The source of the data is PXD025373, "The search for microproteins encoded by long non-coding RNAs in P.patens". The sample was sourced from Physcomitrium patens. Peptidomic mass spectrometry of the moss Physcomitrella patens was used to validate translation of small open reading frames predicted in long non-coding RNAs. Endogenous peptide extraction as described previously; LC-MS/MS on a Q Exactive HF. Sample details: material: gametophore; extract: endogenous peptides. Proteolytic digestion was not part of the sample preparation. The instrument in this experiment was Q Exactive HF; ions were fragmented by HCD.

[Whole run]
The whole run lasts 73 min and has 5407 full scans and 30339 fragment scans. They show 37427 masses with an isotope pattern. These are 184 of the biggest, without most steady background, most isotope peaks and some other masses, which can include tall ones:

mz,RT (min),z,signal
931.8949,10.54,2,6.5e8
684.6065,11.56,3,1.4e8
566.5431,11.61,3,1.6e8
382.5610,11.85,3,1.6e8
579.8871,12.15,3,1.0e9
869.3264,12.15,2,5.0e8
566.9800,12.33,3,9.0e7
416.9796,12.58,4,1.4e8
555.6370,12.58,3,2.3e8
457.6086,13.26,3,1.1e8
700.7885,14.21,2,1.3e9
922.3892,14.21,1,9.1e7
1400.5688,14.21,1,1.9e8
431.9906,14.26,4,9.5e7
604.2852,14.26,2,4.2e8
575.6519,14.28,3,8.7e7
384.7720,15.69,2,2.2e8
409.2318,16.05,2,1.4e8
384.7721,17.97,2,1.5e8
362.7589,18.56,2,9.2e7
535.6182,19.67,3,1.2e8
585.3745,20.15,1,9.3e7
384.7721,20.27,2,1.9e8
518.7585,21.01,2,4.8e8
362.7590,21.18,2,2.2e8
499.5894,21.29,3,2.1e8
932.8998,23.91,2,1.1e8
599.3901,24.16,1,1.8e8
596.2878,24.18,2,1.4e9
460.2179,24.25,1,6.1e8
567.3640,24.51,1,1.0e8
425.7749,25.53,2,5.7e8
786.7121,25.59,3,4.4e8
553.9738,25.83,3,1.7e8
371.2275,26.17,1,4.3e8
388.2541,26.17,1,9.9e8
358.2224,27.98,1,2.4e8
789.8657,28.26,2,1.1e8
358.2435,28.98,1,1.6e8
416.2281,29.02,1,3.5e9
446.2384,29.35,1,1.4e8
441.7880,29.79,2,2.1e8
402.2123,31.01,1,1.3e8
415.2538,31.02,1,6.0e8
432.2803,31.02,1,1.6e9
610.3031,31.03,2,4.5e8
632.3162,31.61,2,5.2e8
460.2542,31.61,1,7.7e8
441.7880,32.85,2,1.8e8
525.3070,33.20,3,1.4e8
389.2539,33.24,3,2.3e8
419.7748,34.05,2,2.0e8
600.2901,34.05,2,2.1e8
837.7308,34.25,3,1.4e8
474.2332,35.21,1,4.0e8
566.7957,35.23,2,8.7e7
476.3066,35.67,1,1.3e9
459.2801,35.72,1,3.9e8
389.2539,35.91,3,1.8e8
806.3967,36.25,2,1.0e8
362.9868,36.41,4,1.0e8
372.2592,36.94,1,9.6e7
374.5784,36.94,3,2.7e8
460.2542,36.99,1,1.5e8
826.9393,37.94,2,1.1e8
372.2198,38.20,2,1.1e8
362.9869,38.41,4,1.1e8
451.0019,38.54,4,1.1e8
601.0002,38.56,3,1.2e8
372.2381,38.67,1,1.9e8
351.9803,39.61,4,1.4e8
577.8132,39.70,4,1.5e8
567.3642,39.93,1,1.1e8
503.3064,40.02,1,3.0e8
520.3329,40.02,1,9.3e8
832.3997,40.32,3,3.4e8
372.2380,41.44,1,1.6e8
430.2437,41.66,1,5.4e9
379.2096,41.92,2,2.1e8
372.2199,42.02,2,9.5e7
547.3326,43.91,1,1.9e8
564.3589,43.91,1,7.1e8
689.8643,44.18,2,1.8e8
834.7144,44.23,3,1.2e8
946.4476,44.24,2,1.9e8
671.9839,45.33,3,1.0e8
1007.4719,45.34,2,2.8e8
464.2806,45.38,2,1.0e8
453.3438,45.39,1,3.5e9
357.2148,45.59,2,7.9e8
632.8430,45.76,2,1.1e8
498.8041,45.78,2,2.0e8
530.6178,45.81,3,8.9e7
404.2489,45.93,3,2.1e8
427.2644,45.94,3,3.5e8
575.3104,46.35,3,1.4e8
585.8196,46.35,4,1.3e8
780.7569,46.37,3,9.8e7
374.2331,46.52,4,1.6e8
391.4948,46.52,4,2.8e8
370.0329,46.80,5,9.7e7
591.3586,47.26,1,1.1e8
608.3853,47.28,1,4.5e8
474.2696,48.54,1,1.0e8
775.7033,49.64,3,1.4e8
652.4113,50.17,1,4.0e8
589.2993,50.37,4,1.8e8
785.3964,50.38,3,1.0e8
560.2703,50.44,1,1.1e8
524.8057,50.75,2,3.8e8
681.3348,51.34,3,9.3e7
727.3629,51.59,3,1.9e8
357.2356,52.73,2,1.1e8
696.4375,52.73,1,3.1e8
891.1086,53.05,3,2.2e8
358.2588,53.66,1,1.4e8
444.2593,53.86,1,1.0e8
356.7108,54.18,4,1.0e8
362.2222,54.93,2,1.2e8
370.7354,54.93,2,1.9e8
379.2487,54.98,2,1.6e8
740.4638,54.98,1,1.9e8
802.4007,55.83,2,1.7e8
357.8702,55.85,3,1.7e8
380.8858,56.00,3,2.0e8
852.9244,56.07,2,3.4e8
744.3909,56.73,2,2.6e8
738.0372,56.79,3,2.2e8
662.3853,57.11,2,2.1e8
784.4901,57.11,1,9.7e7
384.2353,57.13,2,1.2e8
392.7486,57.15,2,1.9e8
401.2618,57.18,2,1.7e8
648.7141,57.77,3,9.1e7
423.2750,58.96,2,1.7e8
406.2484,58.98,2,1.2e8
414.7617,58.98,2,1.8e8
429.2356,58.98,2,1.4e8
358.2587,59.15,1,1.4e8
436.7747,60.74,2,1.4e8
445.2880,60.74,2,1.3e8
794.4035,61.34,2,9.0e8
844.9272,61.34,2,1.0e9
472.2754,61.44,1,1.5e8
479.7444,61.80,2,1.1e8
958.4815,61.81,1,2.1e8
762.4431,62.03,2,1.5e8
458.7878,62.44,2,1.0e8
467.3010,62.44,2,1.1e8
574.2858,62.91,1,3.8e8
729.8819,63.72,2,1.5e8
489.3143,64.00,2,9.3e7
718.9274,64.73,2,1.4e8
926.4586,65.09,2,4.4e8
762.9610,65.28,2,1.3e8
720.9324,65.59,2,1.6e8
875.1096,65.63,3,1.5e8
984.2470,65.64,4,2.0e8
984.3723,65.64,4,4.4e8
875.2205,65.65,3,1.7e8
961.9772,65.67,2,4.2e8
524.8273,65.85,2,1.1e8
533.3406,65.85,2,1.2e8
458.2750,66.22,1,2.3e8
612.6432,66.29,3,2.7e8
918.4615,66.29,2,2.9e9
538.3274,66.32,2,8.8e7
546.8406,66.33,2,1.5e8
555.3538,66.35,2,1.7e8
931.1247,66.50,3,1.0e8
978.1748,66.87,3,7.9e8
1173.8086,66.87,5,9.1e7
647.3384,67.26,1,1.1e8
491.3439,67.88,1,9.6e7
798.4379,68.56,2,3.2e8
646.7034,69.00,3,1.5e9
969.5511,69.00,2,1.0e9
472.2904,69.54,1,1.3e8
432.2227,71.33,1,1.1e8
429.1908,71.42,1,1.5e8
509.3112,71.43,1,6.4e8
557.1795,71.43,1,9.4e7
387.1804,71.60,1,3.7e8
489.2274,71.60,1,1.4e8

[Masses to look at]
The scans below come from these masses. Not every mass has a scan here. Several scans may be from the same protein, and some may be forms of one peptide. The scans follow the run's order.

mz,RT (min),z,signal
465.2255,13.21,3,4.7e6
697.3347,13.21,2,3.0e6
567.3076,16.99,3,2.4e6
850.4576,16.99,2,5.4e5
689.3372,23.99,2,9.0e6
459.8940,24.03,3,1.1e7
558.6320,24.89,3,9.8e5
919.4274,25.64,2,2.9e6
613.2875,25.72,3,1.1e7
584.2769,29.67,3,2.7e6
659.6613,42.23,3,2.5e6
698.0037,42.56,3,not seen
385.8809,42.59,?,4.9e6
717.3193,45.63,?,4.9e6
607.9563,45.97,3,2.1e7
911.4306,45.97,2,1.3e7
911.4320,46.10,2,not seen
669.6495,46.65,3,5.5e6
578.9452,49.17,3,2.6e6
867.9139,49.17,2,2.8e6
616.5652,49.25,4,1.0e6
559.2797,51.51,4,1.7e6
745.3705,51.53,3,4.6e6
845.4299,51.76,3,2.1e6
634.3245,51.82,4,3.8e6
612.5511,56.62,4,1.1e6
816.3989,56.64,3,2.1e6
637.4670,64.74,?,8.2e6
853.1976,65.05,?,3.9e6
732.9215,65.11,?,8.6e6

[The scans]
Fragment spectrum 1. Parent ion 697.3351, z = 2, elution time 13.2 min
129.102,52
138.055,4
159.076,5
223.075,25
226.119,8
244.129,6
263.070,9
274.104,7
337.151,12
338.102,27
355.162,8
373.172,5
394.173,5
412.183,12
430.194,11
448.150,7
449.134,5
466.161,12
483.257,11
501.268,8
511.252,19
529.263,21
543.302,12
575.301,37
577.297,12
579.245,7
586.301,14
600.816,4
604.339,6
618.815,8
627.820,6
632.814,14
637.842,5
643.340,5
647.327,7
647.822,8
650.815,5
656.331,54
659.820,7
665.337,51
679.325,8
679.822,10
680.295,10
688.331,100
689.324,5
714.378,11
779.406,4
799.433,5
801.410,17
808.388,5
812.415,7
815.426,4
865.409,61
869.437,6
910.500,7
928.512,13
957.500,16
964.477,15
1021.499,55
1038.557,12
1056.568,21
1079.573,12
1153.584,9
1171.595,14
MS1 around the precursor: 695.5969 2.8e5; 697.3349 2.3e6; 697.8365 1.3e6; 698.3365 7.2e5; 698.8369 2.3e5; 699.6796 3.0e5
Peak labels:
m/z 223.075: y2
m/z 338.102: y3
m/z 466.161: y4
m/z 579.245: y5
m/z 680.295: y6
m/z 808.388: y7
m/z 865.409: y8
m/z 964.477: y9
m/z 1021.499: y10
m/z 511.252: y10++
m/z 575.301: y11++
m/z 632.814: y12++
m/z 373.172: b3
m/z 430.194: b4
m/z 529.263: b5
m/z 714.378: b7
m/z 815.426: b8
m/z 928.512: b9
m/z 1056.568: b10
m/z 1171.595: b11
m/z 586.301: b11++
m/z 659.820: b12++
m/z 159.076: y2-CH4SO
m/z 274.104: y3-CH4SO
m/z 448.150: y4-H2O
m/z 449.134: y4-NH3
m/z 801.410: y8-CH4SO
m/z 957.500: y10-CH4SO
m/z 543.302: y11-CH4SO++
m/z 600.816: y12-CH4SO++
m/z 355.162: b3-H2O
m/z 412.183: b4-H2O
m/z 910.500: b9-H2O
m/z 1038.557: b10-H2O
m/z 1153.584: b11-H2O
m/z 577.297: b11-H2O++
m/z 650.815: b12-H2O++
m/z 501.268: a5
m/z 665.337: prec-CH4SO++
m/z 688.331: prec-H2O++
m/z 244.129: int DK
m/z 263.070: int DM[Oxidation]
Peptide: EDKGVGKTLQDM[Oxidation]G
ID confidence: near certain, 99%
Other contenders: none
Protein: Uncharacterized protein (LOC112295848, A0A2K1IWY2)

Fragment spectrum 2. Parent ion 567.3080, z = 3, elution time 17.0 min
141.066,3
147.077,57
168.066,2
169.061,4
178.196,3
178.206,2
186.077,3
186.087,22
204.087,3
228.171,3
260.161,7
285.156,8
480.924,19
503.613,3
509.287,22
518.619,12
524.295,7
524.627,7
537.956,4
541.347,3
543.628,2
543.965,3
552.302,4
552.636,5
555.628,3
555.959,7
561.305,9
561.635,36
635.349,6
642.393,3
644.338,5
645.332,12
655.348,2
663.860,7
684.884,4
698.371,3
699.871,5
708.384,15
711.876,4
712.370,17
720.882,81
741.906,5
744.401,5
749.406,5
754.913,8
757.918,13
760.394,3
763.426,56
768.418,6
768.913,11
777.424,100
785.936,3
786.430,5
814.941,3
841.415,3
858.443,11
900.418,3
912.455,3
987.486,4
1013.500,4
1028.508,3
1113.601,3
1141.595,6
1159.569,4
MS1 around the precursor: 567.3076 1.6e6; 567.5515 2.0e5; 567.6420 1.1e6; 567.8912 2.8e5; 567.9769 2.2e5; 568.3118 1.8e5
Peak labels:
m/z 147.077: y1
m/z 260.161: y2
m/z 645.332: y5
m/z 744.401: y6
m/z 858.443: y7
m/z 987.486: y8
m/z 1159.569: y10
m/z 644.338: y11++
m/z 708.384: y12++
m/z 757.918: y13++
m/z 814.941: y14++
m/z 543.628: y14+++
m/z 186.087: b2
m/z 285.156: b3
m/z 541.347: b5
m/z 642.393: b6
m/z 663.860: b12++
m/z 720.882: b13++
m/z 777.424: b14++
m/z 841.415: y7-NH3
m/z 699.871: y12-NH3++
m/z 749.406: y13-NH3++
m/z 169.061: b2-NH3
m/z 655.348: b12-NH3++
m/z 711.876: b13-H2O++
m/z 712.370: b13-NH3++
m/z 768.418: b14-H2O++
m/z 768.913: b14-NH3++
m/z 561.305: prec-H2O+++
m/z 561.635: prec-NH3+++
m/z 228.171: int VK
m/z 543.965: y14+++ isotope
Peptide: ANVKKTAENVRDNLQ
ID confidence: near certain, 99%
Other contenders: none
Protein: Uncharacterized protein (LOC112295848, A0A2K1IWY2)

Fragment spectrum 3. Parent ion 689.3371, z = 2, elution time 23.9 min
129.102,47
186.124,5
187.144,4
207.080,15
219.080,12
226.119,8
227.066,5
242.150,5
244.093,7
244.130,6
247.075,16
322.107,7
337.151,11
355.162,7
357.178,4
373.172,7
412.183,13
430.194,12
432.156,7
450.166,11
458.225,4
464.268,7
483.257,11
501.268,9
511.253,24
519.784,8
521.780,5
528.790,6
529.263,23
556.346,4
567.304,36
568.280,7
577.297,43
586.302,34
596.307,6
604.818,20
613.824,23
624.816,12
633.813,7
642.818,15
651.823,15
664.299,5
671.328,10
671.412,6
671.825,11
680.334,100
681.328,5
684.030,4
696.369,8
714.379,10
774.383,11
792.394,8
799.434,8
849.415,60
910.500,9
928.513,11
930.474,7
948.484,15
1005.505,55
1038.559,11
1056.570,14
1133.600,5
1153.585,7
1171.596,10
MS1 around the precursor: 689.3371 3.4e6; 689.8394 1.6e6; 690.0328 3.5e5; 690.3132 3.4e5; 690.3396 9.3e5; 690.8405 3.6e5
Relative to scan 1, the neutral mass is about 16.00 Da lighter. Recurring here: that scan's b3, b4, b5, b7, b9, b10, b11 and b11++. Moved by the same mass, divided by the ion's charge: that scan's b12++ to 651.823, y2 to 207.080, y3 to 322.107, y4 to 450.166, y6 to 664.299.
Peak labels:
m/z 207.080: y2
m/z 322.107: y3
m/z 450.166: y4
m/z 664.299: y6
m/z 792.394: y7
m/z 849.415: y8
m/z 948.484: y9
m/z 1005.505: y10
m/z 1133.600: y11
m/z 567.304: y11++
m/z 624.816: y12++
m/z 373.172: b3
m/z 430.194: b4
m/z 529.263: b5
m/z 714.379: b7
m/z 928.513: b9
m/z 1056.570: b10
m/z 528.790: b10++
m/z 1171.596: b11
m/z 586.302: b11++
m/z 651.823: b12++
m/z 432.156: y4-H2O
m/z 774.383: y7-H2O
m/z 930.474: y9-H2O
m/z 227.066: b2-H2O
m/z 355.162: b3-H2O
m/z 412.183: b4-H2O
m/z 511.253: b5-H2O
m/z 696.369: b7-H2O
m/z 910.500: b9-H2O
m/z 1038.559: b10-H2O
m/z 519.784: b10-H2O++
m/z 1153.585: b11-H2O
m/z 577.297: b11-H2O++
m/z 642.818: b12-H2O++
m/z 501.268: a5
m/z 680.334: prec-H2O++
m/z 186.124: int KG
m/z 219.080: int DM-CO
m/z 242.150: int LQ
m/z 244.093: int QD
m/z 244.130: int DK
m/z 247.075: int DM
m/z 357.178: int LQD
m/z 458.225: int TLQD
Peptide: EDKGVGKTLQDMG
ID confidence: near certain, 99%
Other contenders: none
Protein: Uncharacterized protein (LOC112295848, A0A2K1IWY2)

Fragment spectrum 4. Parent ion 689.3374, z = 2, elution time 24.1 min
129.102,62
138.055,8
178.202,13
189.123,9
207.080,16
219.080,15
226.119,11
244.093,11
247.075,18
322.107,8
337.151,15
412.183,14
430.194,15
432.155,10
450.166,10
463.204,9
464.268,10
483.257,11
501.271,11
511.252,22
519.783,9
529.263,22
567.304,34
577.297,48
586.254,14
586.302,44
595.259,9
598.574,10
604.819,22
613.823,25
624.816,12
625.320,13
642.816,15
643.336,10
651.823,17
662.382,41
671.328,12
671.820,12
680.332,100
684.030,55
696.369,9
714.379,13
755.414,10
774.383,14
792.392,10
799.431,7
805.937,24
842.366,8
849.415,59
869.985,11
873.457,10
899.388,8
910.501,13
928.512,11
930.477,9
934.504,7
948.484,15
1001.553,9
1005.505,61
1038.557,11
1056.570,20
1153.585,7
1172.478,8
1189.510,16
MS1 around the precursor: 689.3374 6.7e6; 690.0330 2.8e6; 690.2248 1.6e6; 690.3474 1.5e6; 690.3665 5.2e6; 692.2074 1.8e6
The same precursor as scan 3 and at about the same time. The peaks in common include scan 3's y3, y4, y7, y8, y9, y10, y11++ and y12++.
Peak labels:
m/z 207.080: y2
m/z 322.107: y3
m/z 450.166: y4
m/z 792.392: y7
m/z 849.415: y8
m/z 948.484: y9
m/z 1005.505: y10
m/z 567.304: y11++
m/z 624.816: y12++
m/z 430.194: b4
m/z 529.263: b5
m/z 714.379: b7
m/z 928.512: b9
m/z 1056.570: b10
m/z 586.302: b11++
m/z 651.823: b12++
m/z 432.155: y4-H2O
m/z 774.383: y7-H2O
m/z 930.477: y9-H2O
m/z 412.183: b4-H2O
m/z 511.252: b5-H2O
m/z 696.369: b7-H2O
m/z 910.501: b9-H2O
m/z 1038.557: b10-H2O
m/z 519.783: b10-H2O++
m/z 1153.585: b11-H2O
m/z 577.297: b11-H2O++
m/z 642.816: b12-H2O++
m/z 501.271: a5
m/z 680.332: prec-H2O++
m/z 219.080: int DM-CO
m/z 244.093: int QD
m/z 247.075: int DM
m/z 625.320: y12++ isotope
Peptide: EDKGVGKTLQDMG
ID confidence: near certain, 99%
Other contenders: none
Protein: Uncharacterized protein (LOC112295848, A0A2K1IWY2)

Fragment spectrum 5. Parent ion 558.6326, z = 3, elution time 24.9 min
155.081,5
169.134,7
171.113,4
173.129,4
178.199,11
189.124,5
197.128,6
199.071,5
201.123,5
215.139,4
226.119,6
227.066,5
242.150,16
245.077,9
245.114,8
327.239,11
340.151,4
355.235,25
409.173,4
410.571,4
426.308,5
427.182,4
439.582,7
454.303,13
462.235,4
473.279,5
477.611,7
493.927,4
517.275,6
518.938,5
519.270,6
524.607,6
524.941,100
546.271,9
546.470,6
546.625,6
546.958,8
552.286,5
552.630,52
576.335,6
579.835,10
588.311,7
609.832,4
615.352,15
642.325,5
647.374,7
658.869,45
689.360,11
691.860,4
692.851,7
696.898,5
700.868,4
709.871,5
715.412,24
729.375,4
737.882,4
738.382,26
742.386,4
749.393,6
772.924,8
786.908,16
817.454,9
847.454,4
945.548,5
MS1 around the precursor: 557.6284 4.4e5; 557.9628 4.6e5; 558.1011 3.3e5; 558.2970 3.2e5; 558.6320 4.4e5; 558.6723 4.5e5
Peak labels:
m/z 517.275: y4
m/z 588.311: y5
m/z 689.360: y6
m/z 817.454: y7
m/z 945.548: y8
m/z 473.279: y8++
m/z 579.835: y10++
m/z 615.352: y11++
m/z 658.869: y12++
m/z 439.582: y12+++
m/z 715.412: y13++
m/z 772.924: y14++
m/z 245.077: b2
m/z 227.066: b2-H2O
m/z 340.151: b3-H2O
m/z 427.182: b4-H2O
m/z 552.630: prec-H2O+++
Peptide: EDLSANVKKTAENVR
ID confidence: near certain, 99%
Other contenders: none
Protein: Uncharacterized protein (LOC112295848, A0A2K1IWY2)

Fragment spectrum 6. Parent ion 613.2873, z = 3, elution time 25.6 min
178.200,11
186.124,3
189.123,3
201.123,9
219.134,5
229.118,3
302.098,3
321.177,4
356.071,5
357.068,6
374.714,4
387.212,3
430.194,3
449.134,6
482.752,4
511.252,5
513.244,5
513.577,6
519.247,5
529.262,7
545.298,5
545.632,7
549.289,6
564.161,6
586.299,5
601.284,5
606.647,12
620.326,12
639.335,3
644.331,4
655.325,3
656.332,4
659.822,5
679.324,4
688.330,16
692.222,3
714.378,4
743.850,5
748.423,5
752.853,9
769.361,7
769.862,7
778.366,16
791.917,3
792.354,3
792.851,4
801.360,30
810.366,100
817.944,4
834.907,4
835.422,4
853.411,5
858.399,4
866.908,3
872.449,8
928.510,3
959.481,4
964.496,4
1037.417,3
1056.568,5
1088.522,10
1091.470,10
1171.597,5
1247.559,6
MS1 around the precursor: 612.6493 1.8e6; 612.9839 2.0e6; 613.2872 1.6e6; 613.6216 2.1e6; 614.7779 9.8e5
Compared with scan 1, the neutral mass is about 444.18 Da heavier. Shared peaks include that scan's b4, b5, b7, b9, b10, b11, b11++ and b12++.
Peak labels:
m/z 219.134: y2
m/z 430.194: b4
m/z 529.262: b5
m/z 714.378: b7
m/z 928.510: b9
m/z 1056.568: b10
m/z 1171.597: b11
m/z 586.299: b11++
m/z 659.822: b12++
m/z 688.330: b13++
m/z 752.853: b14++
m/z 810.366: b15++
m/z 866.908: b16++
m/z 201.123: y2-H2O
m/z 511.252: b5-H2O
m/z 679.324: b13-H2O++
m/z 743.850: b14-H2O++
m/z 801.360: b15-H2O++
m/z 858.399: b16-NH3++
m/z 186.124: int KG
m/z 229.118: int DL
m/z 302.098: int GED
m/z 449.134: int DM[Oxidation]GE
Peptide: EDKGVGKTLQDM[Oxidation]GEDLS
ID confidence: near certain, 99%
Other contenders: none
Protein: Uncharacterized protein (LOC112295848, A0A2K1IWY2)

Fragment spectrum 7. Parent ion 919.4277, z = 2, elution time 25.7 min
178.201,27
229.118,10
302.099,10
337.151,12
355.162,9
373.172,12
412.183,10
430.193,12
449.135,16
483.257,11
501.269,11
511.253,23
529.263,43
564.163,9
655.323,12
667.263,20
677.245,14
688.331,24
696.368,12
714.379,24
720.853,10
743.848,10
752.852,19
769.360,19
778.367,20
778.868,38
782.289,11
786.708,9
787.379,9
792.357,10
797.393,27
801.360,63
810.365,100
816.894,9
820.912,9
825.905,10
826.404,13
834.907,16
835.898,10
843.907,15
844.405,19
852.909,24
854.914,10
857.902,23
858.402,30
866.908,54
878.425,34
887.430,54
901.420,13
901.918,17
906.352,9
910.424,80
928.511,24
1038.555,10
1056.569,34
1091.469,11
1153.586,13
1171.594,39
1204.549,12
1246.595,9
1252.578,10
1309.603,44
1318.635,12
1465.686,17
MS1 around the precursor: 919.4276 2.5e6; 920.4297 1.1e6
Same neutral mass as scan 6, in a different charge state and at about the same time. Shared peaks include that scan's b7, b9, b10, b11, b13++, b14++, b15++ and b16++.
Peak labels:
m/z 667.263: y6
m/z 782.289: y7
m/z 1252.578: y11
m/z 1309.603: y12
m/z 1465.686: y14
m/z 797.393: y15++
m/z 854.914: y16++
m/z 373.172: b3
m/z 430.193: b4
m/z 529.263: b5
m/z 714.379: b7
m/z 928.511: b9
m/z 1056.569: b10
m/z 1171.594: b11
m/z 1318.635: b12
m/z 688.331: b13++
m/z 752.852: b14++
m/z 810.365: b15++
m/z 866.908: b16++
m/z 355.162: b3-H2O
m/z 412.183: b4-H2O
m/z 511.253: b5-H2O
m/z 696.368: b7-H2O
m/z 1038.555: b10-H2O
m/z 1153.586: b11-H2O
m/z 743.848: b14-H2O++
m/z 801.360: b15-H2O++
m/z 857.902: b16-H2O++
m/z 858.402: b16-NH3++
m/z 501.269: a5
m/z 887.430: prec-CH4SO++
m/z 910.424: prec-H2O++
m/z 229.118: int DL
m/z 302.099: int GED
m/z 449.135: int DM[Oxidation]GE
Peptide: EDKGVGKTLQDM[Oxidation]GEDLS
ID confidence: near certain, 99%
Other contenders: none
Protein: Uncharacterized protein (LOC112295848, A0A2K1IWY2)

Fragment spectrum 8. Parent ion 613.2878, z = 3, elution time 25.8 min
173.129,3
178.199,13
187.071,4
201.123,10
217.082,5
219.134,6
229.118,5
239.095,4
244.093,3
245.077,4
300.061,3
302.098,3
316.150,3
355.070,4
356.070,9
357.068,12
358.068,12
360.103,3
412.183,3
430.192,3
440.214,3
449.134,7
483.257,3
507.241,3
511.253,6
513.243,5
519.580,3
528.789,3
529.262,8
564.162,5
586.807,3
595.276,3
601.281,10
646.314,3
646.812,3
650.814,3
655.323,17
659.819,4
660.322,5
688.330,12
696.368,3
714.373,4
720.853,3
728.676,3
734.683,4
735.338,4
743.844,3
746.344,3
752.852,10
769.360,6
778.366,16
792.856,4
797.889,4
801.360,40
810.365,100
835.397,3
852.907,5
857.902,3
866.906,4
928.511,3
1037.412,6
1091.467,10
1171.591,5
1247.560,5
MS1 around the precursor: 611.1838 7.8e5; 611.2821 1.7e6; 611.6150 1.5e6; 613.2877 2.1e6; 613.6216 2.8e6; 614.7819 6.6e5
Same neutral mass as scan 7, in a different charge state and at about the same time. The peaks in common include that scan's b5, b7, b9, b11, b13++, b14++, b15++ and b16++.
Peak labels:
m/z 219.134: y2
m/z 245.077: b2
m/z 430.192: b4
m/z 529.262: b5
m/z 714.373: b7
m/z 928.511: b9
m/z 528.789: b10++
m/z 1171.591: b11
m/z 659.819: b12++
m/z 688.330: b13++
m/z 752.852: b14++
m/z 810.365: b15++
m/z 866.906: b16++
m/z 201.123: y2-H2O
m/z 316.150: y3-H2O
m/z 412.183: b4-H2O
m/z 511.253: b5-H2O
m/z 696.368: b7-H2O
m/z 650.814: b12-H2O++
m/z 743.844: b14-H2O++
m/z 801.360: b15-H2O++
m/z 857.902: b16-H2O++
m/z 217.082: a2
m/z 187.071: int GE
m/z 229.118: int DL
m/z 244.093: int QD
m/z 302.098: int GED
m/z 449.134: int DM[Oxidation]GE
m/z 660.322: b12++ isotope
Peptide: EDKGVGKTLQDM[Oxidation]GEDLS
ID confidence: near certain, 99%
Other contenders: none
Protein: Uncharacterized protein (LOC112295848, A0A2K1IWY2)

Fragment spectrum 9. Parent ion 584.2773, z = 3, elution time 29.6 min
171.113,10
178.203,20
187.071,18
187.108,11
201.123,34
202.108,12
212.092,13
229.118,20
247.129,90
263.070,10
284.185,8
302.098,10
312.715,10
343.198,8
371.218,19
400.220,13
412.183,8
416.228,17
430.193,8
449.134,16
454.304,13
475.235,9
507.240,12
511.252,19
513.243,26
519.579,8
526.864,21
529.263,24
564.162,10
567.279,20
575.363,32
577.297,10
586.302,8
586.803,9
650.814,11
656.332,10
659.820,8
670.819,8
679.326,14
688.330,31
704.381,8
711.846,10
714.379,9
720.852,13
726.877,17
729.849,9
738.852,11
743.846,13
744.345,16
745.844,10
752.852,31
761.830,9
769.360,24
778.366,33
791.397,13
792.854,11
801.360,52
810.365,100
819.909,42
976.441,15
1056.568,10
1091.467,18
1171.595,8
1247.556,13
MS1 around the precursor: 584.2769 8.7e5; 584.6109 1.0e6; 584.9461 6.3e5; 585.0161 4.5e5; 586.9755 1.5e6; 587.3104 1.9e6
Relative to scan 6, this peptide measures about 87.03 Da lighter. Recurring here: that scan's b7, b10, b11, b11++, b12++, b13++, b14++ and b15++.
Peak labels:
m/z 247.129: y2
m/z 430.193: b4
m/z 529.263: b5
m/z 714.379: b7
m/z 1056.568: b10
m/z 1171.595: b11
m/z 586.302: b11++
m/z 659.820: b12++
m/z 688.330: b13++
m/z 752.852: b14++
m/z 810.365: b15++
m/z 229.118: y2-H2O
m/z 412.183: b4-H2O
m/z 511.252: b5-H2O
m/z 577.297: b11-H2O++
m/z 650.814: b12-H2O++
m/z 679.326: b13-H2O++
m/z 743.846: b14-H2O++
m/z 744.345: b14-NH3++
m/z 801.360: b15-H2O++
m/z 187.071: int GE
m/z 263.070: int DM[Oxidation]
m/z 302.098: int GED
m/z 343.198: int TLQ
m/z 400.220: int DKGV
m/z 449.134: int DM[Oxidation]GE
m/z 586.803: b11++ isotope
Peptide: EDKGVGKTLQDM[Oxidation]GEDL
ID confidence: near certain, 99%
Other contenders: none
Protein: Uncharacterized protein (LOC112295848, A0A2K1IWY2)

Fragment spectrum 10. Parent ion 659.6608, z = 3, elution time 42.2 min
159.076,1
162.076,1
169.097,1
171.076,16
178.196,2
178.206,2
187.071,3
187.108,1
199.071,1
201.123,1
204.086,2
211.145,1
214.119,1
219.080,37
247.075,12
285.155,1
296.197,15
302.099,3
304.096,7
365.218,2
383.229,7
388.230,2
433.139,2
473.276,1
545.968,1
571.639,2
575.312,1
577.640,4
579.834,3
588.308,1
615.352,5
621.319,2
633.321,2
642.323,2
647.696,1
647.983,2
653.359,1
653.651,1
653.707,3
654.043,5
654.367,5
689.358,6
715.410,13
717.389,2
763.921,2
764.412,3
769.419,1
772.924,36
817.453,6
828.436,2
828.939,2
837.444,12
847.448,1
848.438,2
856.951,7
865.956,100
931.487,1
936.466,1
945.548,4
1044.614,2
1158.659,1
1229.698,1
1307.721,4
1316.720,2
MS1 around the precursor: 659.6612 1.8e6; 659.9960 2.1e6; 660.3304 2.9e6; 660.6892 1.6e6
Compared with scan 5, this peptide measures about 303.08 Da heavier. The peaks in common include scan 5's y6, y7, y8, y8++, y10++, y11++, y13++ and y14++.
Peak labels:
m/z 388.230: y3
m/z 588.308: y5
m/z 689.358: y6
m/z 817.453: y7
m/z 945.548: y8
m/z 473.276: y8++
m/z 1044.614: y9
m/z 1158.659: y10
m/z 579.834: y10++
m/z 1229.698: y11
m/z 615.352: y11++
m/z 1316.720: y12
m/z 715.410: y13++
m/z 772.924: y14++
m/z 837.444: y15++
m/z 865.956: y16++
m/z 577.640: y16+++
m/z 621.319: y17+++
m/z 247.075: b2
m/z 304.096: b3
m/z 433.139: b4
m/z 763.921: y14-H2O++
m/z 764.412: y14-NH3++
m/z 828.436: y15-H2O++
m/z 828.939: y15-NH3++
m/z 856.951: y16-H2O++
m/z 219.080: a2
m/z 159.076: int SA
m/z 187.071: int GE
m/z 201.123: int LS
m/z 214.119: int NV
m/z 285.155: int ANV
m/z 302.099: int GED
Peptide: DMGEDLSANVKKTAENVR
ID confidence: near certain, 99%
Other contenders: none
Protein: Uncharacterized protein (LOC112295848, A0A2K1IWY2)

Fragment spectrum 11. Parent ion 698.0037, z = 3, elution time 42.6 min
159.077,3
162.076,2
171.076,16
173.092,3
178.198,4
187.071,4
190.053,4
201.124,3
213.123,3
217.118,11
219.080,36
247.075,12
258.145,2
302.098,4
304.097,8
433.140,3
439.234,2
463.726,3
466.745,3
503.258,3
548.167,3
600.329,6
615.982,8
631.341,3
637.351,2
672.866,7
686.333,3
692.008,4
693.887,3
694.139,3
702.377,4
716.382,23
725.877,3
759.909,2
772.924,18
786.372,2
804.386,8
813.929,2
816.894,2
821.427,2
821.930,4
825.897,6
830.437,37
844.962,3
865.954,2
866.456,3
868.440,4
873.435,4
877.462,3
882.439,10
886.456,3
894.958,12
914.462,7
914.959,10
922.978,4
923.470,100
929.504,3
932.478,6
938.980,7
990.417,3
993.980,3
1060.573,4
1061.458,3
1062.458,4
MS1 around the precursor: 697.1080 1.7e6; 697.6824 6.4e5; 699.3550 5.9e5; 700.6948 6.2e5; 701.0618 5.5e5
Compared with scan 10, this peptide measures about 115.03 Da heavier. Shared peaks include scan 10's b2, b3 and b4. Moved by the same mass, divided by the ion's charge: scan 10's y3 to 503.258 (y4 here), y6 to 804.386 (y7 here), y7 to 932.478 (y8 here), y8 to 1060.573 (y9 here), y10++ to 637.351 (y11++ here).
Peak labels:
m/z 503.258: y4
m/z 804.386: y7
m/z 932.478: y8
m/z 466.745: y8++
m/z 1060.573: y9
m/z 637.351: y11++
m/z 672.866: y12++
m/z 716.382: y13++
m/z 772.924: y14++
m/z 830.437: y15++
m/z 894.958: y16++
m/z 923.470: y17++
m/z 615.982: y17+++
m/z 247.075: b2
m/z 304.097: b3
m/z 433.140: b4
m/z 548.167: b5
m/z 786.372: y7-H2O
m/z 914.462: y8-H2O
m/z 821.427: y15-H2O++
m/z 821.930: y15-NH3++
m/z 914.959: y17-NH3++
m/z 686.333: b13-H2O++
m/z 219.080: a2
m/z 692.008: prec-H2O+++
m/z 159.077: int SA
m/z 173.092: int TA
m/z 187.071: int GE
m/z 201.124: int LS
m/z 302.098: int GED
Peptide: DMGEDLSANVKKTAENVRD
ID confidence: near certain, 99%
Other contenders: none
Protein: Uncharacterized protein (LOC112295848, A0A2K1IWY2)

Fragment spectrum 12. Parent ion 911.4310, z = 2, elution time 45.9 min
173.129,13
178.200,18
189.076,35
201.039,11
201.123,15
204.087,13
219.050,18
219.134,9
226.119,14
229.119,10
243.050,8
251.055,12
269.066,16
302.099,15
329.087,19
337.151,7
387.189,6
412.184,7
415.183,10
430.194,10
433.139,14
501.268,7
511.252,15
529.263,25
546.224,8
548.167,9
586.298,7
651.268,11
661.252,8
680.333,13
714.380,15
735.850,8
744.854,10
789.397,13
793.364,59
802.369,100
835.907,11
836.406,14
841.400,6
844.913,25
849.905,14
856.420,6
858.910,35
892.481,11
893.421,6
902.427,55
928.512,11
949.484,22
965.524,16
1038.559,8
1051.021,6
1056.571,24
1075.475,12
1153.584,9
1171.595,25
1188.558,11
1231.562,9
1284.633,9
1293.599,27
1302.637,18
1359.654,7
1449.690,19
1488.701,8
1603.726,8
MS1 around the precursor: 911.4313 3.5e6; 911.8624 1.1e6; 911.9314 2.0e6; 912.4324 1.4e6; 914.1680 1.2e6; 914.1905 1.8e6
Compared with scan 6, this peptide measures about 15.99 Da lighter. The peaks in common include that scan's b4, b5, b7, b9, b10, b11, b11++ and y2. Moved by the same mass, divided by the ion's charge: scan 6's b13++ to 680.333, b14++ to 744.854, b15++ to 802.369, b16++ to 858.910.
Peak labels:
m/z 219.134: y2
m/z 651.268: y6
m/z 1293.599: y12
m/z 1449.690: y14
m/z 789.397: y15++
m/z 430.194: b4
m/z 529.263: b5
m/z 714.380: b7
m/z 928.512: b9
m/z 1056.571: b10
m/z 1171.595: b11
m/z 586.298: b11++
m/z 1302.637: b12
m/z 1359.654: b13
m/z 680.333: b13++
m/z 1488.701: b14
m/z 744.854: b14++
m/z 1603.726: b15
m/z 802.369: b15++
m/z 858.910: b16++
m/z 201.123: y2-H2O
m/z 412.184: b4-H2O
m/z 511.252: b5-H2O
m/z 1038.559: b10-H2O
m/z 1153.584: b11-H2O
m/z 1284.633: b12-H2O
m/z 735.850: b14-H2O++
m/z 793.364: b15-H2O++
m/z 849.905: b16-H2O++
m/z 501.268: a5
m/z 902.427: prec-H2O++
m/z 229.119: int DL
m/z 302.099: int GED
m/z 415.183: int GEDL
m/z 433.139: int DMGE
Peptide: EDKGVGKTLQDMGEDLS
ID confidence: near certain, 99%
Other contenders: none
Protein: Uncharacterized protein (LOC112295848, A0A2K1IWY2)

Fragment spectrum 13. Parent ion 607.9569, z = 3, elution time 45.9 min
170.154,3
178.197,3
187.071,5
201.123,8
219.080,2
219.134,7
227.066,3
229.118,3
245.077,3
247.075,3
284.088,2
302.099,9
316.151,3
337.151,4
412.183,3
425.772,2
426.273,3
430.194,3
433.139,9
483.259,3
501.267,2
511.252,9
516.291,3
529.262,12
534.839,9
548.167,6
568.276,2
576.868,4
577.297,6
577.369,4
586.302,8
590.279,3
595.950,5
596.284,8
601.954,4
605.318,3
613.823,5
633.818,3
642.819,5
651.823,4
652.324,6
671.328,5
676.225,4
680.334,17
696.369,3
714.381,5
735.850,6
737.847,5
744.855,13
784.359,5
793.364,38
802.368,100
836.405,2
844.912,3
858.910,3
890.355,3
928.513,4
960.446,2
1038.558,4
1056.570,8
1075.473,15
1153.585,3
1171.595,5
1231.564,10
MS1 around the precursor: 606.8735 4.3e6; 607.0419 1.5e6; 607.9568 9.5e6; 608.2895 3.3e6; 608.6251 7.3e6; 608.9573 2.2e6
Same neutral mass as scan 12, in a different charge state and at about the same time. Shared peaks include scan 12's b10, b11, b11++, b13++, b14++, b15++, b16++ and y2.
Peak labels:
m/z 219.134: y2
m/z 245.077: b2
m/z 430.194: b4
m/z 529.262: b5
m/z 714.381: b7
m/z 928.513: b9
m/z 1056.570: b10
m/z 1171.595: b11
m/z 586.302: b11++
m/z 651.823: b12++
m/z 680.334: b13++
m/z 744.855: b14++
m/z 802.368: b15++
m/z 858.910: b16++
m/z 201.123: y2-H2O
m/z 316.151: y3-H2O
m/z 227.066: b2-H2O
m/z 412.183: b4-H2O
m/z 511.252: b5-H2O
m/z 568.276: b6-H2O
m/z 696.369: b7-H2O
m/z 1038.558: b10-H2O
m/z 1153.585: b11-H2O
m/z 577.297: b11-H2O++
m/z 642.819: b12-H2O++
m/z 671.328: b13-H2O++
m/z 735.850: b14-H2O++
m/z 793.364: b15-H2O++
m/z 501.267: a5
m/z 601.954: prec-H2O+++
m/z 187.071: int GE
m/z 219.080: int DM-CO
m/z 229.118: int DL
m/z 247.075: int DM
m/z 284.088: int GED-H2O
m/z 302.099: int GED
m/z 433.139: int DMGE
m/z 652.324: b12++ isotope
Peptide: EDKGVGKTLQDMGEDLS
ID confidence: near certain, 99%
Other contenders: none
Protein: Uncharacterized protein (LOC112295848, A0A2K1IWY2)

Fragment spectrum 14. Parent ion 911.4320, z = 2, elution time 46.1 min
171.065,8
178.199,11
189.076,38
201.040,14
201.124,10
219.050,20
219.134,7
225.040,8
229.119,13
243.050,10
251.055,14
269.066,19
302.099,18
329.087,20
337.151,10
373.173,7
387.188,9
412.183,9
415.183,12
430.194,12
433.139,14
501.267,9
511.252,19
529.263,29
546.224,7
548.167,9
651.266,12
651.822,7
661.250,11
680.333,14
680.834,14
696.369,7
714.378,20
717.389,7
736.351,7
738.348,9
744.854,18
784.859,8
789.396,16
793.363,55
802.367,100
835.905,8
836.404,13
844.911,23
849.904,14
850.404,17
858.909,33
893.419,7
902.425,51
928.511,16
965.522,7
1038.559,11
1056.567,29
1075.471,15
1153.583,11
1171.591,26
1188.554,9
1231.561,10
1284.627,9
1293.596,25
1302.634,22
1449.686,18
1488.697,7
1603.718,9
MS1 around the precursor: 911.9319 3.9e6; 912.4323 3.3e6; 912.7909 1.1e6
Same neutral mass as scan 13, in a different charge state and at about the same time. Recurring here: that scan's b10, b11, b12++, b13++, b14++, b15++, b16++ and y2.
Peak labels:
m/z 219.134: y2
m/z 651.266: y6
m/z 1293.596: y12
m/z 1449.686: y14
m/z 789.396: y15++
m/z 373.173: b3
m/z 430.194: b4
m/z 529.263: b5
m/z 714.378: b7
m/z 928.511: b9
m/z 1056.567: b10
m/z 1171.591: b11
m/z 1302.634: b12
m/z 651.822: b12++
m/z 680.333: b13++
m/z 1488.697: b14
m/z 744.854: b14++
m/z 1603.718: b15
m/z 802.367: b15++
m/z 858.909: b16++
m/z 201.124: y2-H2O
m/z 412.183: b4-H2O
m/z 511.252: b5-H2O
m/z 696.369: b7-H2O
m/z 1038.559: b10-H2O
m/z 1153.583: b11-H2O
m/z 1284.627: b12-H2O
m/z 793.363: b15-H2O++
m/z 849.904: b16-H2O++
m/z 850.404: b16-NH3++
m/z 501.267: a5
m/z 902.425: prec-H2O++
m/z 229.119: int DL
m/z 302.099: int GED
m/z 415.183: int GEDL
m/z 433.139: int DMGE
m/z 680.834: b13++ isotope
Peptide: EDKGVGKTLQDMGEDLS
ID confidence: near certain, 99%
Other contenders: none
Protein: Uncharacterized protein (LOC112295848, A0A2K1IWY2)

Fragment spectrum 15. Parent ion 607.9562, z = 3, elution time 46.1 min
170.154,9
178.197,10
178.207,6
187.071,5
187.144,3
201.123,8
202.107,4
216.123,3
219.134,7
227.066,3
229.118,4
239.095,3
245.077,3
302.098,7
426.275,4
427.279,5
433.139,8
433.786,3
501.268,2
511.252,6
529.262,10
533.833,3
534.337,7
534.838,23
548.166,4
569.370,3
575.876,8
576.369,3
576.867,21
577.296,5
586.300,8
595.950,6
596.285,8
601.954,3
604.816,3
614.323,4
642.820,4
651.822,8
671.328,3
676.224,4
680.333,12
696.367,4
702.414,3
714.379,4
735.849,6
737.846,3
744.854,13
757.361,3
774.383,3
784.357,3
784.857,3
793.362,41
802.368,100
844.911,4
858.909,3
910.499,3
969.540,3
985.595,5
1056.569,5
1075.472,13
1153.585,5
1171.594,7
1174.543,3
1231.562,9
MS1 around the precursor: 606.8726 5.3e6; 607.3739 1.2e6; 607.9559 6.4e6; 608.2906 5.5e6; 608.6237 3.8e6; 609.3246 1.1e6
Same neutral mass as scan 12, in a different charge state and at about the same time. Shared peaks include scan 12's b10, b11, b11++, b13++, b14++, b15++, b16++ and y2.
Peak labels:
m/z 219.134: y2
m/z 245.077: b2
m/z 529.262: b5
m/z 714.379: b7
m/z 1056.569: b10
m/z 1171.594: b11
m/z 586.300: b11++
m/z 651.822: b12++
m/z 680.333: b13++
m/z 744.854: b14++
m/z 802.368: b15++
m/z 858.909: b16++
m/z 201.123: y2-H2O
m/z 227.066: b2-H2O
m/z 511.252: b5-H2O
m/z 696.367: b7-H2O
m/z 910.499: b9-H2O
m/z 1153.585: b11-H2O
m/z 577.296: b11-H2O++
m/z 642.820: b12-H2O++
m/z 671.328: b13-H2O++
m/z 735.849: b14-H2O++
m/z 793.362: b15-H2O++
m/z 501.268: a5
m/z 601.954: prec-H2O+++
m/z 187.071: int GE
m/z 229.118: int DL
m/z 302.098: int GED
m/z 433.139: int DMGE
Peptide: EDKGVGKTLQDMGEDLS
ID confidence: near certain, 99%
Other contenders: none
Protein: Uncharacterized protein (LOC112295848, A0A2K1IWY2)

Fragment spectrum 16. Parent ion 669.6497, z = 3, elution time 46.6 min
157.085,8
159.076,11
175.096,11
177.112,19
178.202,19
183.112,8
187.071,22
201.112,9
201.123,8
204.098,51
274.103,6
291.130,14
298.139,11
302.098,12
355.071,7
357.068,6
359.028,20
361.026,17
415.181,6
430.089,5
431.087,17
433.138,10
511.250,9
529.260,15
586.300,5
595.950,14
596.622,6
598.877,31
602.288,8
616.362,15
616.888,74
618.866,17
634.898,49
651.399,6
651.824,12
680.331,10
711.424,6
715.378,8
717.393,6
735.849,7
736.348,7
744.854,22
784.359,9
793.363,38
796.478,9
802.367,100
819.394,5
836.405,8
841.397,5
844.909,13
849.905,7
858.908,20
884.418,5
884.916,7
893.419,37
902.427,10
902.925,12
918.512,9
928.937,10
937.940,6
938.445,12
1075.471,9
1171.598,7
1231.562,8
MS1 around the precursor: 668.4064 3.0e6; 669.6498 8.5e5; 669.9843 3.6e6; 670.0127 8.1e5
Relative to scan 14, this peptide measures about 185.08 Da heavier. Recurring here: scan 14's b5, b11, b12++, b13++, b14++, b15++ and b16++.
Peak labels:
m/z 204.098: y2
m/z 291.130: y3
m/z 529.260: b5
m/z 1171.598: b11
m/z 586.300: b11++
m/z 651.824: b12++
m/z 680.331: b13++
m/z 744.854: b14++
m/z 802.367: b15++
m/z 858.908: b16++
m/z 902.427: b17++
m/z 937.940: b18++
m/z 187.071: y2-NH3
m/z 274.103: y3-NH3
m/z 511.250: b5-H2O
m/z 735.849: b14-H2O++
m/z 736.348: b14-NH3++
m/z 793.363: b15-H2O++
m/z 849.905: b16-H2O++
m/z 893.419: b17-H2O++
m/z 928.937: b18-H2O++
m/z 159.076: int SA
m/z 183.112: int LS-H2O
m/z 201.123: int LS
m/z 302.098: int GED
m/z 415.181: int GEDL
m/z 433.138: int DMGE
m/z 902.925: b17++ isotope
m/z 938.445: b18++ isotope
Peptide: EDKGVGKTLQDMGEDLSAN
ID confidence: near certain, 99%
Other contenders: none
Protein: Uncharacterized protein (LOC112295848, A0A2K1IWY2)

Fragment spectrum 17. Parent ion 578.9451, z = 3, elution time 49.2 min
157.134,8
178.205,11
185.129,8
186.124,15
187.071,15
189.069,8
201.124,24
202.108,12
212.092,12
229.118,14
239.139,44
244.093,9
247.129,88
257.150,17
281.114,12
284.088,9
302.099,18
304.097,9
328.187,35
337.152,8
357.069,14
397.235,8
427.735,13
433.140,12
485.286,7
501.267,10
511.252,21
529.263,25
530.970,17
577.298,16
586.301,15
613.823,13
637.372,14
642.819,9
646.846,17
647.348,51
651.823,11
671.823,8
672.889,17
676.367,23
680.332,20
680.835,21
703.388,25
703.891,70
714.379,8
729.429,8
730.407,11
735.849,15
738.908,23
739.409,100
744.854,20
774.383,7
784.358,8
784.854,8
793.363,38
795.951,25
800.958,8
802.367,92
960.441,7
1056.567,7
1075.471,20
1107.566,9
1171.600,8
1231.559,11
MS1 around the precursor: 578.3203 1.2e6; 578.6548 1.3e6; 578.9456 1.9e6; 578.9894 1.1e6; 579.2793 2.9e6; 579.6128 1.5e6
Against scan 9, the neutral mass is about 16.00 Da lighter. The peaks in common include scan 9's b5, b7, b10, b11, b11++ and y2. Moved by the same mass, divided by the ion's charge: scan 9's b12++ to 651.823, b13++ to 680.332, b14++ to 744.854, b15++ to 802.367.
Peak labels:
m/z 247.129: y2
m/z 529.263: b5
m/z 714.379: b7
m/z 1056.567: b10
m/z 1171.600: b11
m/z 586.301: b11++
m/z 651.823: b12++
m/z 680.332: b13++
m/z 744.854: b14++
m/z 802.367: b15++
m/z 229.118: y2-H2O
m/z 511.252: b5-H2O
m/z 577.298: b11-H2O++
m/z 642.819: b12-H2O++
m/z 671.823: b13-NH3++
m/z 735.849: b14-H2O++
m/z 793.363: b15-H2O++
m/z 501.267: a5
m/z 284.088: int GED-H2O
m/z 302.099: int GED
m/z 304.097: int DMG
m/z 433.140: int DMGE
m/z 680.835: b13++ isotope
Peptide: EDKGVGKTLQDMGEDL
ID confidence: near certain, 99%
Other contenders: none
Protein: Uncharacterized protein (LOC112295848, A0A2K1IWY2)

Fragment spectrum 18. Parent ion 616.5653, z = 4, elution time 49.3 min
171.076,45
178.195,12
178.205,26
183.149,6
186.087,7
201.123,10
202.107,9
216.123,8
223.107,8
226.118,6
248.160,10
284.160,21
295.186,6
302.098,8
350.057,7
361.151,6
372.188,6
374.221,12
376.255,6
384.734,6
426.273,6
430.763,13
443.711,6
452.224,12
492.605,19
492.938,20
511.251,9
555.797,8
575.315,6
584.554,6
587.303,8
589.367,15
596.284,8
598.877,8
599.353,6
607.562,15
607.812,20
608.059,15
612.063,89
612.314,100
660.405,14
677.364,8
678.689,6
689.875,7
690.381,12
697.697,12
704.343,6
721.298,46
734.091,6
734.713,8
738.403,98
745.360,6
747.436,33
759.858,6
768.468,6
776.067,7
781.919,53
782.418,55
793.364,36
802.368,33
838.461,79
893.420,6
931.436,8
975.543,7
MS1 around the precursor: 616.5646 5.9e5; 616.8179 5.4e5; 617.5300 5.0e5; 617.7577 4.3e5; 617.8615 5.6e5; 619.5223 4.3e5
Compared with scan 16, the neutral mass is about 456.30 Da heavier. Shared peaks include that scan's b15++. Moved by the same mass: scan 16's y2 to 660.405 (y6 here), y3 to 747.436 (y7 here).
Peak labels:
m/z 248.160: y2
m/z 376.255: y3
m/z 589.367: y5
m/z 295.186: y5++
m/z 660.405: y6
m/z 747.436: y7
m/z 374.221: y7++
m/z 430.763: y8++
m/z 975.543: y9
m/z 704.343: y13++
m/z 678.689: y19+++
m/z 697.697: y20+++
m/z 802.368: b15++
m/z 759.858: y14-NH3++
m/z 511.251: b5-H2O
m/z 793.364: b15-H2O++
m/z 893.420: b17-H2O++
m/z 612.063: prec-H2O++++
m/z 612.314: prec-NH3++++
m/z 302.098: int GED
m/z 372.188: int SANV
Peptide: EDKGVGKTLQDMGEDLSANVKKT
ID confidence: very likely, 90%
Other contenders: none
Protein: Uncharacterized protein (LOC112295848, A0A2K1IWY2)

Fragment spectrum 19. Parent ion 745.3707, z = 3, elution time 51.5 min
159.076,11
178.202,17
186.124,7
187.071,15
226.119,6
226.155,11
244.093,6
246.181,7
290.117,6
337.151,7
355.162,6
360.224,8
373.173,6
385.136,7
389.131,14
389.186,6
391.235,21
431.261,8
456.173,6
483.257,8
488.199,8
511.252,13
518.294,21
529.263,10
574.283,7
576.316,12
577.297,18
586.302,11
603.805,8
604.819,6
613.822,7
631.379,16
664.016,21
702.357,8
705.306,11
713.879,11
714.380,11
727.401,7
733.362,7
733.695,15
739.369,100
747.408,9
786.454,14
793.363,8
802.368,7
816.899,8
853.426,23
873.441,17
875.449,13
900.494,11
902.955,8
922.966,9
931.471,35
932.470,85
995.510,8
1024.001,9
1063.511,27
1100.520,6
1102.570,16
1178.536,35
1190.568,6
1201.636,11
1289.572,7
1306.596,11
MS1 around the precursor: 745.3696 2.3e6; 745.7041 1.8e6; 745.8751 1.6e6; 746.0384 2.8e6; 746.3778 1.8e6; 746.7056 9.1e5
Compared with scan 16, the neutral mass is about 227.16 Da heavier. Recurring here: scan 16's b5, b11++ and b15++. Moved by the same mass: that scan's y2 to 431.261 (y4 here), y3 to 518.294 (y5 here).
Peak labels:
m/z 246.181: y2
m/z 360.224: y3
m/z 431.261: y4
m/z 518.294: y5
m/z 631.379: y6
m/z 875.449: y8
m/z 932.470: y9
m/z 1063.511: y10
m/z 1178.536: y11
m/z 1306.596: y12
m/z 853.426: y16++
m/z 902.955: y17++
m/z 931.471: y18++
m/z 995.510: y19++
m/z 664.016: y19+++
m/z 702.357: y20+++
m/z 373.173: b3
m/z 529.263: b5
m/z 714.380: b7
m/z 586.302: b11++
m/z 802.368: b15++
m/z 1289.572: y12-NH3
m/z 922.966: y18-NH3++
m/z 355.162: b3-H2O
m/z 511.252: b5-H2O
m/z 577.297: b11-H2O++
m/z 793.363: b15-H2O++
m/z 739.369: prec-H2O+++
m/z 159.076: int SA
m/z 186.124: int KG
m/z 187.071: int GE
m/z 244.093: int QD
Peptide: EDKGVGKTLQDMGEDLSANVK
ID confidence: near certain, 99%
Other contenders: none
Protein: Uncharacterized protein (LOC112295848, A0A2K1IWY2)

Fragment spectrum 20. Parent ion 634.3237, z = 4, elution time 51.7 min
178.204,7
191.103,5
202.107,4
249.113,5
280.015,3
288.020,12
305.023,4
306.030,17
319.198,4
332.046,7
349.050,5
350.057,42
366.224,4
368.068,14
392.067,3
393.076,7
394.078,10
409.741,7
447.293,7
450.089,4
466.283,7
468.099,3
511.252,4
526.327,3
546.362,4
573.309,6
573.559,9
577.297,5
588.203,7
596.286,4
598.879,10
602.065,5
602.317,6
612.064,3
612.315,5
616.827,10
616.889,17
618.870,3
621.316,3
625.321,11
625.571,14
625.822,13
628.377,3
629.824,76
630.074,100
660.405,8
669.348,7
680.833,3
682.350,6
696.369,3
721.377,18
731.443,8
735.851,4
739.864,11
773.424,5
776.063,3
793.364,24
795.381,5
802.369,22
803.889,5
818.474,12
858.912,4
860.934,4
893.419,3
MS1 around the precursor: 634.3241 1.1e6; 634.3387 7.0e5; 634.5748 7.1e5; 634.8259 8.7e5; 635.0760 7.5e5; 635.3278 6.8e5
Relative to scan 18, the neutral mass is about 71.03 Da heavier. Shared peaks include scan 18's b15++. Shifted by that mass: that scan's y2 to 319.198 (y3 here), y3 to 447.293 (y4 here), y5 to 660.405 (y6 here), y6 to 731.443 (y7 here), y7 to 818.474 (y8 here).
Peak labels:
m/z 191.103: y2
m/z 319.198: y3
m/z 447.293: y4
m/z 546.362: y5
m/z 660.405: y6
m/z 731.443: y7
m/z 366.224: y7++
m/z 818.474: y8
m/z 409.741: y8++
m/z 466.283: y9++
m/z 616.827: y12++
m/z 682.350: y13++
m/z 739.864: y14++
m/z 803.889: y15++
m/z 669.348: y19+++
m/z 721.377: y21+++
m/z 573.309: y22++++
m/z 602.065: y23++++
m/z 802.369: b15++
m/z 858.912: b16++
m/z 795.381: y15-NH3++
m/z 511.252: b5-H2O
m/z 696.369: b7-H2O
m/z 577.297: b11-H2O++
m/z 735.851: b14-H2O++
m/z 793.364: b15-H2O++
m/z 893.419: b17-H2O++
m/z 629.824: prec-H2O++++
m/z 630.074: prec-NH3++++
m/z 573.559: y22++++ isotope
m/z 602.317: y23++++ isotope
Peptide: EDKGVGKTLQDMGEDLSANVKKTA
ID confidence: near certain, 99%
Other contenders: none
Protein: Uncharacterized protein (LOC112295848, A0A2K1IWY2)

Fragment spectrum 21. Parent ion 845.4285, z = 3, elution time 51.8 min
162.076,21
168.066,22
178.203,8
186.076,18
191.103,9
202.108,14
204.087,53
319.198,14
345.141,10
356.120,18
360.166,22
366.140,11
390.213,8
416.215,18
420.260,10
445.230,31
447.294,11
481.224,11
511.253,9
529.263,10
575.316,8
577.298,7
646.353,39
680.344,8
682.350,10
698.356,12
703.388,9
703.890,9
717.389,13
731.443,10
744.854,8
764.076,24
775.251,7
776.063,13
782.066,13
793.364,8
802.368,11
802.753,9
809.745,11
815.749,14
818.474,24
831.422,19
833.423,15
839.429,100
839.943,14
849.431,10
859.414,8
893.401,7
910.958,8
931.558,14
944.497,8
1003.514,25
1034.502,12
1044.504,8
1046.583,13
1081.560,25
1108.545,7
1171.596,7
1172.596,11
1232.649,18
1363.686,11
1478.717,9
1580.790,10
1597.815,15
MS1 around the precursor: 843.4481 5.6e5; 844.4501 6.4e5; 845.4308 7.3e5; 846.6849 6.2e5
The same neutral mass as scan 20, at another charge and at about the same time. Recurring here: that scan's b15++, y2, y3, y4, y7, y8 and y13++.
Peak labels:
m/z 191.103: y2
m/z 319.198: y3
m/z 447.294: y4
m/z 731.443: y7
m/z 818.474: y8
m/z 931.558: y9
m/z 1046.583: y10
m/z 1232.649: y12
m/z 1363.686: y13
m/z 682.350: y13++
m/z 1478.717: y14
m/z 910.958: y17++
m/z 1003.514: y19++
m/z 1081.560: y21++
m/z 764.076: y22+++
m/z 529.263: b5
m/z 1171.596: b11
m/z 744.854: b14++
m/z 802.368: b15++
m/z 1044.504: b20++
m/z 1108.545: b21++
m/z 1172.596: b22++
m/z 511.253: b5-H2O
m/z 577.298: b11-H2O++
m/z 793.364: b15-H2O++
m/z 839.429: prec-H2O+++
Peptide: EDKGVGKTLQDMGEDLSANVKKTA
ID confidence: near certain, 99%
Other contenders: none
Protein: Uncharacterized protein (LOC112295848, A0A2K1IWY2)

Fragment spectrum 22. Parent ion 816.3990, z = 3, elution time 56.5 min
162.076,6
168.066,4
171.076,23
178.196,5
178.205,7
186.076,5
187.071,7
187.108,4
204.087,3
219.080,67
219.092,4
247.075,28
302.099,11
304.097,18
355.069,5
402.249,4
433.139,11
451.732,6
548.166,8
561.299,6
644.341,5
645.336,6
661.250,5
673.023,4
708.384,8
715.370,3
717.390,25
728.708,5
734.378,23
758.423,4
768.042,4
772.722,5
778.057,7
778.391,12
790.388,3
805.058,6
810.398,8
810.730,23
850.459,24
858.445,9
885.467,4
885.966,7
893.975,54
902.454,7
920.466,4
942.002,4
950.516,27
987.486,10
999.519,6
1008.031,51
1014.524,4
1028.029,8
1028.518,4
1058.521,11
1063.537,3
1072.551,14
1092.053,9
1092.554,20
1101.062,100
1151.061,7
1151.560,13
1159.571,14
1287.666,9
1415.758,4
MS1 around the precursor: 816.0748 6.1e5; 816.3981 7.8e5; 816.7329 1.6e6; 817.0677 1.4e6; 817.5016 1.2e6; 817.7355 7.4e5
Compared with scan 11, the neutral mass is about 355.19 Da heavier. The peaks in common include scan 11's b2, b3, b4 and b5. Moved by the same mass, divided by the ion's charge: that scan's y4 to 858.445 (y7 here), y7 to 1159.571 (y10 here), y8 to 1287.666 (y11 here), y8++ to 644.341 (y11++ here), y9 to 1415.758 (y12 here).
Peak labels:
m/z 645.336: y5
m/z 858.445: y7
m/z 987.486: y8
m/z 1058.521: y9
m/z 1159.571: y10
m/z 1287.666: y11
m/z 644.341: y11++
m/z 1415.758: y12
m/z 708.384: y12++
m/z 850.459: y15++
m/z 893.975: y16++
m/z 950.516: y17++
m/z 1008.031: y18++
m/z 1072.551: y19++
m/z 715.370: y19+++
m/z 1101.062: y20++
m/z 734.378: y20+++
m/z 778.057: y21+++
m/z 247.075: b2
m/z 304.097: b3
m/z 433.139: b4
m/z 548.166: b5
m/z 661.250: b6
m/z 1151.061: b21++
m/z 885.467: y16-NH3++
m/z 942.002: y17-NH3++
m/z 999.519: y18-NH3++
m/z 1063.537: y19-H2O++
m/z 1092.053: y20-H2O++
m/z 1092.554: y20-NH3++
m/z 219.080: a2
m/z 810.398: prec-H2O+++
m/z 810.730: prec-NH3+++
m/z 187.071: int GE
m/z 302.099: int GED
m/z 778.391: y21+++ isotope
m/z 885.966: y16-NH3++ isotope
m/z 1151.560: b21++ isotope
Peptide: DMGEDLSANVKKTAENVRDNLQ
ID confidence: near certain, 99%
Other contenders: none
Protein: Uncharacterized protein (LOC112295848, A0A2K1IWY2)

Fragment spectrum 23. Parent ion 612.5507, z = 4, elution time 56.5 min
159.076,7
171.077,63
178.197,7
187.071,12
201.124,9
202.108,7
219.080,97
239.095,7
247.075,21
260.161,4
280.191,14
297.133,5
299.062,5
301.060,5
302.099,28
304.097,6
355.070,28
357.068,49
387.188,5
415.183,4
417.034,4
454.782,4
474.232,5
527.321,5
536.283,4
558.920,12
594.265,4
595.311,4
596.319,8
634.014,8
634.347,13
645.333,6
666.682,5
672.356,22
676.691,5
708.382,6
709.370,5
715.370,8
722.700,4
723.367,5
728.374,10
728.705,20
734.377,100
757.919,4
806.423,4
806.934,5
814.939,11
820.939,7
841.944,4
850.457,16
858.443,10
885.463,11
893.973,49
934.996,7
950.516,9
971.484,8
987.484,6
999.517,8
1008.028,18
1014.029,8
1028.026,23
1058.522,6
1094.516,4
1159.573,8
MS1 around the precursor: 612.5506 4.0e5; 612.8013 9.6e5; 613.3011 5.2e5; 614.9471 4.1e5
The same neutral mass as scan 22, at another charge and at about the same time. Shared peaks include scan 22's y10, y12++, y15++, y16++, y17++, y18++, y19+++ and y20+++.
Peak labels:
m/z 260.161: y2
m/z 645.333: y5
m/z 858.443: y7
m/z 987.484: y8
m/z 1058.522: y9
m/z 1159.573: y10
m/z 708.382: y12++
m/z 757.919: y13++
m/z 814.939: y14++
m/z 850.457: y15++
m/z 893.973: y16++
m/z 596.319: y16+++
m/z 950.516: y17++
m/z 634.014: y17+++
m/z 1008.028: y18++
m/z 672.356: y18+++
m/z 715.370: y19+++
m/z 734.377: y20+++
m/z 247.075: b2
m/z 304.097: b3
m/z 1094.516: b20++
m/z 806.423: y14-NH3++
m/z 841.944: y15-NH3++
m/z 885.463: y16-NH3++
m/z 999.517: y18-NH3++
m/z 219.080: a2
m/z 159.076: int SA
m/z 187.071: int GE
m/z 201.124: int LS
m/z 302.099: int GED
m/z 387.188: int DLSA
m/z 415.183: int GEDL
m/z 634.347: y17+++ isotope
Peptide: DMGEDLSANVKKTAENVRDNLQ
ID confidence: near certain, 99%
Other contenders: none
Protein: Uncharacterized protein (LOC112295848, A0A2K1IWY2)

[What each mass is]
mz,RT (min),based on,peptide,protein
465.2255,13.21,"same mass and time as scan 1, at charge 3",EDKGVGKTLQDM[Oxidation]G,Uncharacterized protein (A0A2K1IWY2)
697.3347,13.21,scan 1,EDKGVGKTLQDM[Oxidation]G,Uncharacterized protein (A0A2K1IWY2)
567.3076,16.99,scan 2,ANVKKTAENVRDNLQ,Uncharacterized protein (A0A2K1IWY2)
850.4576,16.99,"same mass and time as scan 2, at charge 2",ANVKKTAENVRDNLQ,Uncharacterized protein (A0A2K1IWY2)
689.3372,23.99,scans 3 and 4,EDKGVGKTLQDMG,Uncharacterized protein (A0A2K1IWY2)
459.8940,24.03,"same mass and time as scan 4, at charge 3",EDKGVGKTLQDMG,Uncharacterized protein (A0A2K1IWY2)
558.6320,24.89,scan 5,EDLSANVKKTAENVR,Uncharacterized protein (A0A2K1IWY2)
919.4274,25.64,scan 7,EDKGVGKTLQDM[Oxidation]GEDLS,Uncharacterized protein (A0A2K1IWY2)
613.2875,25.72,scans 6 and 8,EDKGVGKTLQDM[Oxidation]GEDLS,Uncharacterized protein (A0A2K1IWY2)
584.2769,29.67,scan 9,EDKGVGKTLQDM[Oxidation]GEDL,Uncharacterized protein (A0A2K1IWY2)
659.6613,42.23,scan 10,DMGEDLSANVKKTAENVR,Uncharacterized protein (A0A2K1IWY2)
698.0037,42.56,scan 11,DMGEDLSANVKKTAENVRD,Uncharacterized protein (A0A2K1IWY2)
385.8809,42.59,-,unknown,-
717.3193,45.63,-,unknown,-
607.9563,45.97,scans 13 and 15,EDKGVGKTLQDMGEDLS,Uncharacterized protein (A0A2K1IWY2)
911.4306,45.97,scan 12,EDKGVGKTLQDMGEDLS,Uncharacterized protein (A0A2K1IWY2)
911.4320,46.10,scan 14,EDKGVGKTLQDMGEDLS,Uncharacterized protein (A0A2K1IWY2)
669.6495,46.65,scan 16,EDKGVGKTLQDMGEDLSAN,Uncharacterized protein (A0A2K1IWY2)
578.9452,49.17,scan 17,EDKGVGKTLQDMGEDL,Uncharacterized protein (A0A2K1IWY2)
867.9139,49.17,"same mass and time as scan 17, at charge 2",EDKGVGKTLQDMGEDL,Uncharacterized protein (A0A2K1IWY2)
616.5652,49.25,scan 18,EDKGVGKTLQDMGEDLSANVKKT,Uncharacterized protein (A0A2K1IWY2)
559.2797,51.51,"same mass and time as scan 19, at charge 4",EDKGVGKTLQDMGEDLSANVK,Uncharacterized protein (A0A2K1IWY2)
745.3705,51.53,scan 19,EDKGVGKTLQDMGEDLSANVK,Uncharacterized protein (A0A2K1IWY2)
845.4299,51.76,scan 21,EDKGVGKTLQDMGEDLSANVKKTA,Uncharacterized protein (A0A2K1IWY2)
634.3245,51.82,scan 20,EDKGVGKTLQDMGEDLSANVKKTA,Uncharacterized protein (A0A2K1IWY2)
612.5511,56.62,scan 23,DMGEDLSANVKKTAENVRDNLQ,Uncharacterized protein (A0A2K1IWY2)
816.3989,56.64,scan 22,DMGEDLSANVKKTAENVRDNLQ,Uncharacterized protein (A0A2K1IWY2)
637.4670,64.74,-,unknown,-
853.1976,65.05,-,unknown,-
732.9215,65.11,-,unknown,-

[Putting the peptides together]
- Scans 1, 2, 3, 4, 5, 6, 7, 8, 9, 10, 11, 12, 13, 14, 15, 16, 17, 18, 19, 20, 21, 22 and 23: 12 peptides of Uncharacterized protein (LOC112295848, A0A2K1IWY2). These scans cover residues 64-95 of its 201 residues.